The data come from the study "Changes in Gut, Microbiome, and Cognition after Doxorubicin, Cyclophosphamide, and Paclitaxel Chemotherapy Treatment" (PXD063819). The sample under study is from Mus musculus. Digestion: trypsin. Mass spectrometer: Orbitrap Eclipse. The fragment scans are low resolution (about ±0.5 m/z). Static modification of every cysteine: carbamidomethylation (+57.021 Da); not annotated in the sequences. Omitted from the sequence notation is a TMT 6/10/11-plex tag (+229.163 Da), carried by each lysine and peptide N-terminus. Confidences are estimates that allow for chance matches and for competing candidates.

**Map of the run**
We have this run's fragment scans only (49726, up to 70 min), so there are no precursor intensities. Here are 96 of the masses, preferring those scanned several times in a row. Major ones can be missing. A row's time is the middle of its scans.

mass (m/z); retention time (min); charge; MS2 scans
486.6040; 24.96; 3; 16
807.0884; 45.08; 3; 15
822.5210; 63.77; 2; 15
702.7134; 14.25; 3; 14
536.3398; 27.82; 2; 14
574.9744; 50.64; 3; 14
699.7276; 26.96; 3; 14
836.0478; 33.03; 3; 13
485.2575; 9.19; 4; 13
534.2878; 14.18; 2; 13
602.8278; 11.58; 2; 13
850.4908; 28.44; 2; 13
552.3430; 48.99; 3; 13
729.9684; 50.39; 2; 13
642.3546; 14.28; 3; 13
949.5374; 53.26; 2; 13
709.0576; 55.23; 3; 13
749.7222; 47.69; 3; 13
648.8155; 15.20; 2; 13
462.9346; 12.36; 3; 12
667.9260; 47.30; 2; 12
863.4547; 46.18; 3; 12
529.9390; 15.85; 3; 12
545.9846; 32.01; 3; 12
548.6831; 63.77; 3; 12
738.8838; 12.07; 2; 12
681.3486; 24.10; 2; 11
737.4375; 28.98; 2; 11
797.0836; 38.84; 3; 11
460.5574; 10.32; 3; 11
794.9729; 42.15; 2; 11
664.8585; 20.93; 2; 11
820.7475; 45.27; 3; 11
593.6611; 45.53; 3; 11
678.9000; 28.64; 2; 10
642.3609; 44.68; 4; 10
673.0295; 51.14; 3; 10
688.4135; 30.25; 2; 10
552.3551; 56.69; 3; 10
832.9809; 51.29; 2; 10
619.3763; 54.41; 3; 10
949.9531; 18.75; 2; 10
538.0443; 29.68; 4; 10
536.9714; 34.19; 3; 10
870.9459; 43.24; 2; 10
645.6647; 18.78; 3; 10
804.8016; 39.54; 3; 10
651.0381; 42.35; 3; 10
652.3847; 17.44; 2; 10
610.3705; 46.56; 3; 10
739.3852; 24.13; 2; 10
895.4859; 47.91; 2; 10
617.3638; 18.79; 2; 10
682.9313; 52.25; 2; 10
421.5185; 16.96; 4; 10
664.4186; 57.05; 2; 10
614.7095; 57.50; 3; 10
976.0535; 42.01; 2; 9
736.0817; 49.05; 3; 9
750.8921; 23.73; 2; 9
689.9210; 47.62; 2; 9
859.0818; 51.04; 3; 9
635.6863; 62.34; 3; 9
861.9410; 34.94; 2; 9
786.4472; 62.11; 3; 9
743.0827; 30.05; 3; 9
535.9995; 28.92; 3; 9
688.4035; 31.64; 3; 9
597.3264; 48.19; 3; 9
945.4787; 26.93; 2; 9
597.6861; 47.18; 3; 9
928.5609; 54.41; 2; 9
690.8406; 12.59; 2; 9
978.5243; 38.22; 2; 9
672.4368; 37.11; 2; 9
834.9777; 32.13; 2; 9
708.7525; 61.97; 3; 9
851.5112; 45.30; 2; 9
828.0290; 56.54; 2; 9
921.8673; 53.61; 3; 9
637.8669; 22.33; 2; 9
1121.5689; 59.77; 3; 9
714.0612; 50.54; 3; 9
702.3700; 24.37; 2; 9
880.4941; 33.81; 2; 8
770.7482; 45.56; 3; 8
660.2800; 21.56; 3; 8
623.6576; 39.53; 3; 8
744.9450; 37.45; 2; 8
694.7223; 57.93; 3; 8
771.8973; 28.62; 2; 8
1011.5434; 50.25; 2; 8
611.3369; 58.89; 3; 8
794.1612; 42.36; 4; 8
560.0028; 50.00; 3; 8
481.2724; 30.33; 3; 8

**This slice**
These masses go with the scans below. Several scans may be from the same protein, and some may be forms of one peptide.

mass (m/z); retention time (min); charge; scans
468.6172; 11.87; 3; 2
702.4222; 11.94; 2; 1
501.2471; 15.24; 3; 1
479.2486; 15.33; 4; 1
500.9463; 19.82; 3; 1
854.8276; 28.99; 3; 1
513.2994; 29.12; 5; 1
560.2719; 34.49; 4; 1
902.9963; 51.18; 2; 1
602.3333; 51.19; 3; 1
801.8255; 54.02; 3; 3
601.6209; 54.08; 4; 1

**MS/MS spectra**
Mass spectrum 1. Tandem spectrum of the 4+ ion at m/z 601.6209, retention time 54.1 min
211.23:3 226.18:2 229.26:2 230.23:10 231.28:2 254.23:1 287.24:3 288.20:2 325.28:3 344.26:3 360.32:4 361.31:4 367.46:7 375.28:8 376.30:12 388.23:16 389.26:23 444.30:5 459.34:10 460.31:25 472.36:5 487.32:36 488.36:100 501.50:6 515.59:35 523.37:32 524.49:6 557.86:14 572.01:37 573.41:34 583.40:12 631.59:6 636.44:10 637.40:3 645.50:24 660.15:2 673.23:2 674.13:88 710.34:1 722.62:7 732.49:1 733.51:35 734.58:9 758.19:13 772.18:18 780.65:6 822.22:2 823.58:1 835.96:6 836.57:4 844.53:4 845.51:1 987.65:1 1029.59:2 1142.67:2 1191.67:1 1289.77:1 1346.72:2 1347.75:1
ID: IAKEEIFGPVQPLFK
Reliability: 99%
Source protein: Aldehyde dehydrogenase X, mitochondrial (Aldh1b1, Q9CZS1)
Ions assigned: {"y1": 376.30, "y2": 523.37, "y3": 636.44, "y4": 733.51, "y4++": 367.46, "y8++": 557.86, "y9++": 631.59, "b5": 1029.59, "b5++": 515.59, "b6++": 572.01, "b7": 1289.77, "b7++": 645.50, "b8++": 674.13, "b9++": 722.62, "b10++": 772.18, "b11++": 835.96, "y5-NH3": 844.53, "y2 isotope": 524.49, "y3 isotope": 637.40, "y4 isotope": 734.58, "y5-NH3 isotope": 845.51}

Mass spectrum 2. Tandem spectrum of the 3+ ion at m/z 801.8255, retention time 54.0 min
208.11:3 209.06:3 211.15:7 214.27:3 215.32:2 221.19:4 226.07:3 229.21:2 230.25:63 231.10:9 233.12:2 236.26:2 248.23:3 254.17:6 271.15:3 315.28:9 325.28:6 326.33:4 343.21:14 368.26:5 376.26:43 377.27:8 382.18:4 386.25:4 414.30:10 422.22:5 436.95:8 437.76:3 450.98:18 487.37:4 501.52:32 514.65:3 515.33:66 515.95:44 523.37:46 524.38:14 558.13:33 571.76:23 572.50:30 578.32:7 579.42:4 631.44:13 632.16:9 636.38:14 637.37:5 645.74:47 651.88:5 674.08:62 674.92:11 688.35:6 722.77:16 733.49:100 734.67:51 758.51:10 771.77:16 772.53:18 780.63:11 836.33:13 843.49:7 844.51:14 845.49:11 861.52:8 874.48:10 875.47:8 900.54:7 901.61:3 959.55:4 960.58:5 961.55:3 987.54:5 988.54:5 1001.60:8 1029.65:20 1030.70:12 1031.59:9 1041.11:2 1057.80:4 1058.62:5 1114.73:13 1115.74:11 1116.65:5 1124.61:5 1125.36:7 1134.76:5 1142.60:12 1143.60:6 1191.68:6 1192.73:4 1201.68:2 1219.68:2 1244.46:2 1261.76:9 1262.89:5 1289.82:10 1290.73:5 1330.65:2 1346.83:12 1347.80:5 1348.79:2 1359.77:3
The same neutral mass as scan 1, in a different charge state and at about the same time. The peaks in common include that scan's b9++, b11++, y1, y2, y3, y4, y8++ and y9++.
ID: IAKEEIFGPVQPLFK
Reliability: 99%
Source protein: Aldehyde dehydrogenase X, mitochondrial (Aldh1b1, Q9CZS1)
Ions assigned: {"y1": 376.26, "y2": 523.37, "y3": 636.38, "y4": 733.49, "y5": 861.52, "y6": 960.58, "y7": 1057.80, "y8": 1114.73, "y8++": 558.13, "y9": 1261.76, "y9++": 631.44, "b1": 343.21, "b2": 414.30, "b4": 900.54, "b4++": 450.98, "b5": 1029.65, "b5++": 515.33, "b6": 1142.60, "b6++": 571.76, "b7": 1289.82, "b7++": 645.74, "b8": 1346.83, "b8++": 674.08, "b9++": 722.77, "b11++": 836.33, "y5-H2O": 843.49, "y5-NH3": 844.51, "a1": 315.28, "y1 isotope": 377.27, "y2 isotope": 524.38, "y3 isotope": 637.37, "y4 isotope": 734.67, "b4 isotope": 901.61, "y6 isotope": 961.55, "b5 isotope": 1030.70, "y8 isotope": 1115.74, "b6 isotope": 1143.60, "y9 isotope": 1262.89, "b7 isotope": 1290.73, "b8 isotope": 1347.80}

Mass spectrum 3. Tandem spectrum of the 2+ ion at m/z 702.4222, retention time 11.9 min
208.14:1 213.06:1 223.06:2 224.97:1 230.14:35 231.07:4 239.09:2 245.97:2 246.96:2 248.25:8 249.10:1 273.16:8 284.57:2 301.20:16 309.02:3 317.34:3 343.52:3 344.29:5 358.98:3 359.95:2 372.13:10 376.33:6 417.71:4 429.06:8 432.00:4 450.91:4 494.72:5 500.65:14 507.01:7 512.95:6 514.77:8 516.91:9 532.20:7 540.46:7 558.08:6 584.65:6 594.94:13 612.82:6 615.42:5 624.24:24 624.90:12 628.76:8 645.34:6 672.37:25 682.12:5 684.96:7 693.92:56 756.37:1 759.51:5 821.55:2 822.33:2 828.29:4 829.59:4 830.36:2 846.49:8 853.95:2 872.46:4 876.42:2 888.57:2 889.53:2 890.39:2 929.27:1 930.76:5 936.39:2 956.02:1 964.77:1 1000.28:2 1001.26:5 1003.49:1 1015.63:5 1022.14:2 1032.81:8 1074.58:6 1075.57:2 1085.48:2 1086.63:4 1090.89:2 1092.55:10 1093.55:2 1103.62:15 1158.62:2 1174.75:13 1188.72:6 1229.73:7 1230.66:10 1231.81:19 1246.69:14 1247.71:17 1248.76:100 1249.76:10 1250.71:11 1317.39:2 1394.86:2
ID: AAGESNLKR
Reliability: 99%
Source protein: Aldehyde dehydrogenase X, mitochondrial (Aldh1b1, Q9CZS1)
Ions assigned: {"y2": 532.20, "y4": 759.51, "y5": 846.49, "y7++": 516.91, "y8": 1103.62, "b1": 301.20, "b2": 372.13, "b7": 872.46, "b8": 1229.73, "y7-NH3": 1015.63, "y8-NH3": 1086.63, "a1": 273.16, "a2": 344.29}

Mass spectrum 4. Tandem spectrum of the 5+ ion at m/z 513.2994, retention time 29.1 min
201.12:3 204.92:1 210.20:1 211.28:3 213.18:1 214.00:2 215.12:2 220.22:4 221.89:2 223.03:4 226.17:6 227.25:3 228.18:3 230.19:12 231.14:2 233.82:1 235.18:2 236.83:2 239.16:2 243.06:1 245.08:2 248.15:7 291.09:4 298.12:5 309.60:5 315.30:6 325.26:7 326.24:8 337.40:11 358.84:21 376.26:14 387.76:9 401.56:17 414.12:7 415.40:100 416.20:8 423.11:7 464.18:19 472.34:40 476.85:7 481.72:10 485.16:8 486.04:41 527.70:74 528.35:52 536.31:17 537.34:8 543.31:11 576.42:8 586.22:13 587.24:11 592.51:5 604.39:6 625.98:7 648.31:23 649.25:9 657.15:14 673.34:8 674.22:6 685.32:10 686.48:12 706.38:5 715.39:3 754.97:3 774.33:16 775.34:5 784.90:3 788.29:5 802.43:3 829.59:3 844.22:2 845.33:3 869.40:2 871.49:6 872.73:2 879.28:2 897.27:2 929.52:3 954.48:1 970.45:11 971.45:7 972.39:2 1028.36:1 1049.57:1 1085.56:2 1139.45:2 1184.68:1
ID: EKLPQPVQVDPVTHCK
Reliability: 99%
Source protein: Integrin beta-1 (Itgb1, P09055)
Ions assigned: {"y1": 376.26, "y2": 536.31, "y3": 673.34, "y3++": 337.40, "y4": 774.33, "y4++": 387.76, "y6": 970.45, "y6++": 486.04, "y7": 1085.56, "y7++": 543.31, "y9++": 657.15, "y10++": 706.38, "y11++": 754.97, "b2++": 358.84, "b3": 829.59, "b3++": 415.40, "b4++": 464.18, "b5++": 527.70, "y9-NH3++ or y9-H2O++": 648.31, "y2 isotope": 537.34, "y4 isotope": 775.34, "y6 isotope": 971.45}

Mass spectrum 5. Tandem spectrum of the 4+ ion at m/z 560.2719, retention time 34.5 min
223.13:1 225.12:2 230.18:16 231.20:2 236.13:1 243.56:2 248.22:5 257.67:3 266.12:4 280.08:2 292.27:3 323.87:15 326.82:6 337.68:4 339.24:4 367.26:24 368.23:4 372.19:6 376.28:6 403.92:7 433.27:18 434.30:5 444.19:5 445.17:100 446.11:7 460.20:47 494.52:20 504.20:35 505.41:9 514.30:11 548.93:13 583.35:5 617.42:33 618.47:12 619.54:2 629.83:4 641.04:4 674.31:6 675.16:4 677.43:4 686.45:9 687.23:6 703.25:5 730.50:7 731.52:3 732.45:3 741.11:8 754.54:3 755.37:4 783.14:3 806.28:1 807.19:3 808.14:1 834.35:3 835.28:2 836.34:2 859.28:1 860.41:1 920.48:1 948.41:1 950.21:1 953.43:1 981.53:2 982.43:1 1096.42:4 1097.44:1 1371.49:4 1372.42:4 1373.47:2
ID: HFCCFDCDHILAGK
Reliability: 99%
Source protein: Testin (Tes, P47226)
Ions assigned: {"y1": 376.28, "y2": 433.27, "y3": 504.20, "y4": 617.42, "y5": 730.50, "y11++": 783.14, "b1": 367.26, "b2": 514.30, "b2++": 257.67, "b3": 674.31, "b3++": 337.68, "b4": 834.35, "b6": 1096.42, "b6++": 548.93, "b8": 1371.49, "b8++": 686.45, "a1": 339.24, "b1 isotope": 368.23, "y4 isotope": 618.47, "y5 isotope": 731.52, "b6 isotope": 1097.44, "b8 isotope": 1372.42}

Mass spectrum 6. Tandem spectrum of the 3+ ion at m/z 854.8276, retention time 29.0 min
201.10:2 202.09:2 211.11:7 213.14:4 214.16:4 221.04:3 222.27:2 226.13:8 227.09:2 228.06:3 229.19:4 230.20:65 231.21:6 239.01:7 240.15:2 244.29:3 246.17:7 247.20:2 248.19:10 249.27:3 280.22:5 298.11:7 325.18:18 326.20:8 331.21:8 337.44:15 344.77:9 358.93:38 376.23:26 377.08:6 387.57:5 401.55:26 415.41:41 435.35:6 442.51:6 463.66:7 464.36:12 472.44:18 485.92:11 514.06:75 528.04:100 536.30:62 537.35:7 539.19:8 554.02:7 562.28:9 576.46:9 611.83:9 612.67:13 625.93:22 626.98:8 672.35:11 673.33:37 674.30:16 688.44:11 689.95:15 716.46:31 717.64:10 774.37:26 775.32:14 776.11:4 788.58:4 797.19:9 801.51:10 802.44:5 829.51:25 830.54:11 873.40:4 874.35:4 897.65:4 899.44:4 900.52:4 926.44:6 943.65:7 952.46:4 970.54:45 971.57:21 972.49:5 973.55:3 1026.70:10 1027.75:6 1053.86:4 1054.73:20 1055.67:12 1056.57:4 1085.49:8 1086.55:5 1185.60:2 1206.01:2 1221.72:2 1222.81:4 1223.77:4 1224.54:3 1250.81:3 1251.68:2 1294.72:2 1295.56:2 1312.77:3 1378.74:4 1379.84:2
Same neutral mass as scan 4, at another charge and at about the same time. Shared peaks include scan 4's y1, y2, y3, y3++, y4, y6, y6++ and y7.
ID: EKLPQPVQVDPVTHCK
Reliability: 99%
Source protein: Integrin beta-1 (Itgb1, P09055)
Ions assigned: {"y1": 376.23, "y2": 536.30, "y3": 673.33, "y3++": 337.44, "y4": 774.37, "y5": 873.40, "y6": 970.54, "y6++": 485.92, "y7": 1085.49, "y9": 1312.77, "b2": 716.46, "b2++": 358.93, "b3": 829.51, "b3++": 415.41, "b5": 1054.73, "b5++": 528.04, "b6++": 576.46, "b7": 1250.81, "b7++": 625.93, "b8": 1378.74, "b8++": 689.95, "b10++": 797.19, "y6-H2O": 952.46, "a1": 331.21, "a2": 688.44, "a3": 801.51, "a7": 1222.81, "y1 isotope": 377.08, "y2 isotope": 537.35, "y3 isotope": 674.30, "b2 isotope": 717.64, "y4 isotope": 775.32, "b3 isotope": 830.54, "y6 isotope": 971.57, "b5 isotope": 1055.67, "y7 isotope": 1086.55, "b7 isotope": 1251.68, "b8 isotope": 1379.84}

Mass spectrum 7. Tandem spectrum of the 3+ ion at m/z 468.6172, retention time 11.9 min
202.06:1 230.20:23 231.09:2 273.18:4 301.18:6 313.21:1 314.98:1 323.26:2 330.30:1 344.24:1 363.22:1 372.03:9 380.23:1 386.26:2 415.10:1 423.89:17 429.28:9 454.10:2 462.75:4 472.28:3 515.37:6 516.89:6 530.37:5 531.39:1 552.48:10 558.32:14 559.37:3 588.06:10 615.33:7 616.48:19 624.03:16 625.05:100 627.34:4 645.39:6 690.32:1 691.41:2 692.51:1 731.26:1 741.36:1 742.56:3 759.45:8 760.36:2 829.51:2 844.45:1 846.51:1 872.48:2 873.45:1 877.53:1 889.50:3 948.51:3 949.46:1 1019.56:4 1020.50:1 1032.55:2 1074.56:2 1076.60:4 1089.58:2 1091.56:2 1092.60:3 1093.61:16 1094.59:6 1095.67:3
Same neutral mass as scan 3, at another charge and at about the same time. The peaks in common include scan 3's b1, b7 and y7++.
ID: AAGESNLKR
Reliability: 99%
Source protein: Aldehyde dehydrogenase X, mitochondrial (Aldh1b1, Q9CZS1)
Ions assigned: {"y5++": 423.89, "y7++": 516.89, "y8++": 552.48, "b1": 301.18, "b3": 429.28, "b4": 558.32, "b7": 872.48, "b8++": 615.33, "y2-NH3": 515.37, "a1": 273.18, "y4 or b6": 759.45, "precursor-H2O+++": 462.75, "b4 isotope": 559.37, "b7 isotope": 873.45}

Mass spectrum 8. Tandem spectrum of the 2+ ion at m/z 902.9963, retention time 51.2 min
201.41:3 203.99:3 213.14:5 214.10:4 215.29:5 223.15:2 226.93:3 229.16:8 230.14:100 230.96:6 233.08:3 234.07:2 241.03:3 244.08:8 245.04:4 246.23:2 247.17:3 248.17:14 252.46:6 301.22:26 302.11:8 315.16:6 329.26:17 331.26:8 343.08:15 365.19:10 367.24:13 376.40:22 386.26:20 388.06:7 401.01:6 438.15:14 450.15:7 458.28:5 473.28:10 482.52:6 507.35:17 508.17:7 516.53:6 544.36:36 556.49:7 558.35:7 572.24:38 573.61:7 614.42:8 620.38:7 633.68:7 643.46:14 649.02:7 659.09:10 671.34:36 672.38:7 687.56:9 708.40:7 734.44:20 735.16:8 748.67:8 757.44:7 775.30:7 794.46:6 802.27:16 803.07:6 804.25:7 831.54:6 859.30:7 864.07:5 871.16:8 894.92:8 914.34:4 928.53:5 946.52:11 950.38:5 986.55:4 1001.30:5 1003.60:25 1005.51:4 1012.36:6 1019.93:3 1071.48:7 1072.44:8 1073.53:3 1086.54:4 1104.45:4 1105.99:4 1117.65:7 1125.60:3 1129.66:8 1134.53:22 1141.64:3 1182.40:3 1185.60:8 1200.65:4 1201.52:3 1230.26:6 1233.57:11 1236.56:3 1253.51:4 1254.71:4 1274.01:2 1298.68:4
ID: VGWVMGPDNIMK
Reliability: 99%
Source protein: Kynurenine--oxoglutarate transaminase 1 (Kyat1, Q8BTY1)
Ions assigned: {"y1": 376.40, "y2": 507.35, "y3": 620.38, "y4": 734.44, "y6": 946.52, "y7": 1003.60, "y8": 1134.53, "y9": 1233.57, "b1": 329.26, "b2": 386.26, "b3": 572.24, "b4": 671.34, "b5": 802.27, "b8": 1071.48, "b9": 1185.60, "b10": 1298.68, "y7-NH3": 986.55, "y8-NH3": 1117.65, "a1": 301.22, "a3": 544.36, "a4": 643.46, "y2 isotope": 508.17, "b4 isotope": 672.38}

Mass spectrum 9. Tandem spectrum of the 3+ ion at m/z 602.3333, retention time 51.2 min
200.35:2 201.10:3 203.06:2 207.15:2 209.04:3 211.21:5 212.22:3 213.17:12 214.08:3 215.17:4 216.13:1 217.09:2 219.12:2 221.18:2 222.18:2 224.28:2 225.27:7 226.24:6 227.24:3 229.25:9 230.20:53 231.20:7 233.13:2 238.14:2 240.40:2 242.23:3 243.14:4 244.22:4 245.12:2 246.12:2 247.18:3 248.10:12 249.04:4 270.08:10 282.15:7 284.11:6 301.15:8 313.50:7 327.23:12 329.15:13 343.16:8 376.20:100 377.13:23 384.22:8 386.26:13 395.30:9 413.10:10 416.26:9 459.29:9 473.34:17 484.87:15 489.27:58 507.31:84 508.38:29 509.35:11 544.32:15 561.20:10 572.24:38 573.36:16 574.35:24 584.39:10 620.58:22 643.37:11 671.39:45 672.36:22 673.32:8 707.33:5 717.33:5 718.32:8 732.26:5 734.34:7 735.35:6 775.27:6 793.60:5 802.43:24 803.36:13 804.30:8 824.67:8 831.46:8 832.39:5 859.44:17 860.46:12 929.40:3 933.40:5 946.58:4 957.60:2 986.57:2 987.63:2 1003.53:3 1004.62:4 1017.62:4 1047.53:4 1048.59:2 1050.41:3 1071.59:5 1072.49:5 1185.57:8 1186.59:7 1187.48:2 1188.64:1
Same neutral mass as scan 8, in a different charge state and at about the same time. Recurring here: that scan's b5, b8, b9, y1, y2, y4, y6 and y7.
ID: VGWVMGPDNIMK
Reliability: 99%
Source protein: Kynurenine--oxoglutarate transaminase 1 (Kyat1, Q8BTY1)
Ions assigned: {"y1": 376.20, "y2": 507.31, "y4": 734.34, "y6": 946.58, "y7": 1003.53, "b1": 329.15, "b2": 386.26, "b3": 572.24, "b4": 671.39, "b5": 802.43, "b6": 859.44, "b8": 1071.59, "b9": 1185.57, "y2-H2O": 489.27, "b9-H2O++": 584.39, "a1": 301.15, "a3": 544.32, "a4": 643.37, "y1 isotope": 377.13, "y2 isotope": 508.38, "b3 isotope": 573.36, "b4 isotope": 672.36, "b5 isotope": 803.36, "b6 isotope": 860.46}

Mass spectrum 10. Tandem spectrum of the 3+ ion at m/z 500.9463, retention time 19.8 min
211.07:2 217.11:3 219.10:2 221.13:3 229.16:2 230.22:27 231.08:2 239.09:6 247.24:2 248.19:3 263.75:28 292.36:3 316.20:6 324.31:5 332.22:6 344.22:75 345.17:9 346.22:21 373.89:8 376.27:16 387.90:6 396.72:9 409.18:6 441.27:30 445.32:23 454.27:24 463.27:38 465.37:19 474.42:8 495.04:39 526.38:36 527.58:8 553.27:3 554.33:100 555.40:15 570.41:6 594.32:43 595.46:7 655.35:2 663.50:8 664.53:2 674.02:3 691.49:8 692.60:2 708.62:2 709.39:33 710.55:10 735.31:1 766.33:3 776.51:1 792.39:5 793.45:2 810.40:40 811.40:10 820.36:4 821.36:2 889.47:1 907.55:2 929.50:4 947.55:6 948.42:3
ID: NPIHTDMSK
Reliability: 99%
Source protein: Aquaporin-11 (Aqp11, Q8BHH1)
Ions assigned: {"y1": 376.27, "y2": 463.27, "y3": 594.32, "y4": 709.39, "y5": 810.40, "y6": 947.55, "y6++": 474.42, "b1": 344.22, "b2": 441.27, "b3": 554.33, "b4": 691.49, "b6": 907.55, "b6++": 454.27, "y6-H2O": 929.50, "y6-H2O++": 465.37, "a1": 316.20, "a3": 526.38, "b4++ or y4-H2O++": 346.22, "b5++ or y5-H2O++": 396.72, "y2-H2O or b6-H2O++": 445.32, "precursor-H2O+++": 495.04, "b3 isotope": 555.40, "y3 isotope": 595.46, "b4 isotope": 692.60, "y4 isotope": 710.55, "y5 isotope": 811.40, "y6 isotope": 948.42}

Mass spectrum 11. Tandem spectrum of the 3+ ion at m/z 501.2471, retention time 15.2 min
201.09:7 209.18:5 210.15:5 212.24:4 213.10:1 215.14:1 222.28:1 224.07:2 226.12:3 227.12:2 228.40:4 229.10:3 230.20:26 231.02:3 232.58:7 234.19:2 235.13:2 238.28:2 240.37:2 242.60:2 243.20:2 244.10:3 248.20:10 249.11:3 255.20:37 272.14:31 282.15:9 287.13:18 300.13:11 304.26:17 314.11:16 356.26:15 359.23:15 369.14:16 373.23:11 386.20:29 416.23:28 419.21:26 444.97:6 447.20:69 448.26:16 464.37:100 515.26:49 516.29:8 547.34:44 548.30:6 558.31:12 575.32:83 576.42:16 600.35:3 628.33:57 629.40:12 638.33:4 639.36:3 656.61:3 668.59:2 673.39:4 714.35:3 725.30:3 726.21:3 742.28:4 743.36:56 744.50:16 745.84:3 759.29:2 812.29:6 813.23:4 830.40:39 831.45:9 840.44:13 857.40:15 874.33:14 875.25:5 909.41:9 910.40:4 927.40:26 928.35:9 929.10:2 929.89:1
ID: GCQPSDIENPR
Reliability: 99%
Source protein: Integrin beta-1 (Itgb1, P09055)
Ions assigned: {"y2": 272.14, "y3": 386.20, "y4": 515.26, "y5": 628.33, "y6": 743.36, "y7": 830.40, "y8": 927.40, "y8++": 464.37, "b1": 287.13, "b2": 447.20, "b3": 575.32, "b5": 759.29, "b6": 874.33, "y3-NH3": 369.14, "y6-H2O": 725.30, "y8-H2O": 909.41, "b5-NH3": 742.28, "b6-NH3": 857.40, "a2": 419.21, "a3": 547.34, "b2 isotope": 448.26, "y4 isotope": 516.29, "b3 isotope": 576.42, "y5 isotope": 629.40, "y6 isotope": 744.50, "y7 isotope": 831.45, "b6 isotope": 875.25, "y8 isotope": 928.35}

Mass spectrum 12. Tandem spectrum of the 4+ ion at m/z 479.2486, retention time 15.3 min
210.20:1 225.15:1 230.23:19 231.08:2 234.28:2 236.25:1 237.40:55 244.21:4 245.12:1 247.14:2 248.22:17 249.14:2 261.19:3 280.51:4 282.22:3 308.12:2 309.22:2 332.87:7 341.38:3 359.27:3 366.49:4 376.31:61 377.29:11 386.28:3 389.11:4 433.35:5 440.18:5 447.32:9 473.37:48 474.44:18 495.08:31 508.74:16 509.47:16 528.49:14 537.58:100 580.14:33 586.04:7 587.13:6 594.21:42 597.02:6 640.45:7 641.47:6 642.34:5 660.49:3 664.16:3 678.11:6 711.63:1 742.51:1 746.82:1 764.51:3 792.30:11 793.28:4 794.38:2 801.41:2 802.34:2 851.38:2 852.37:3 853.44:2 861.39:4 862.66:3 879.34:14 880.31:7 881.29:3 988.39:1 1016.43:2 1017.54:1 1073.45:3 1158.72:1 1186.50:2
ID: CNCQSHGIPASPK
Reliability: 99%
Source protein: Integrin beta-1 (Itgb1, P09055)
Ions assigned: {"y1": 376.31, "y2": 473.37, "y2++": 237.40, "b3": 664.16, "b4": 792.30, "b5": 879.34, "b6": 1016.43, "b6++": 508.74, "b7": 1073.45, "b7++": 537.58, "b8": 1186.50, "b8++": 594.21, "b10++": 678.11, "y1-NH3": 359.27, "b5-H2O": 861.39, "b7-H2O++": 528.49, "y1 isotope": 377.29, "y2 isotope": 474.44, "b4 isotope": 793.28, "b5 isotope": 880.31, "b6 isotope": 1017.54}

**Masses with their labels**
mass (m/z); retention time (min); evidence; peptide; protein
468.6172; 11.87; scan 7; AAGESNLKR; Aldh1b1
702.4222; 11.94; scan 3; AAGESNLKR; Aldh1b1
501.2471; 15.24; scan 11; GCQPSDIENPR; Itgb1
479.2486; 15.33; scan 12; CNCQSHGIPASPK; Itgb1
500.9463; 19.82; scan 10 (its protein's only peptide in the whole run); NPIHTDMSK; Aqp11 (rests on one peptide)
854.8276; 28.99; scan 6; EKLPQPVQVDPVTHCK; Itgb1
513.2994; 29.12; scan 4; EKLPQPVQVDPVTHCK; Itgb1
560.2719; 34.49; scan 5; HFCCFDCDHILAGK; Tes
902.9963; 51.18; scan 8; VGWVMGPDNIMK; Kyat1
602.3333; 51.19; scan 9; VGWVMGPDNIMK; Kyat1
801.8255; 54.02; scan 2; IAKEEIFGPVQPLFK; Aldh1b1
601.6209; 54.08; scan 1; IAKEEIFGPVQPLFK; Aldh1b1

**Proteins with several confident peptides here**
- Scans 1, 2, 3 and 7: 2 peptides of Aldehyde dehydrogenase X, mitochondrial (Aldh1b1, Q9CZS1). These scans cover residues 275-283 and 414-428 of its 519 residues.
- Scans 4, 6, 11 and 12: 3 peptides of Integrin beta-1 (Itgb1, P09055). These scans cover residues 74-84, 464-476 and 677-692 of its 798 residues.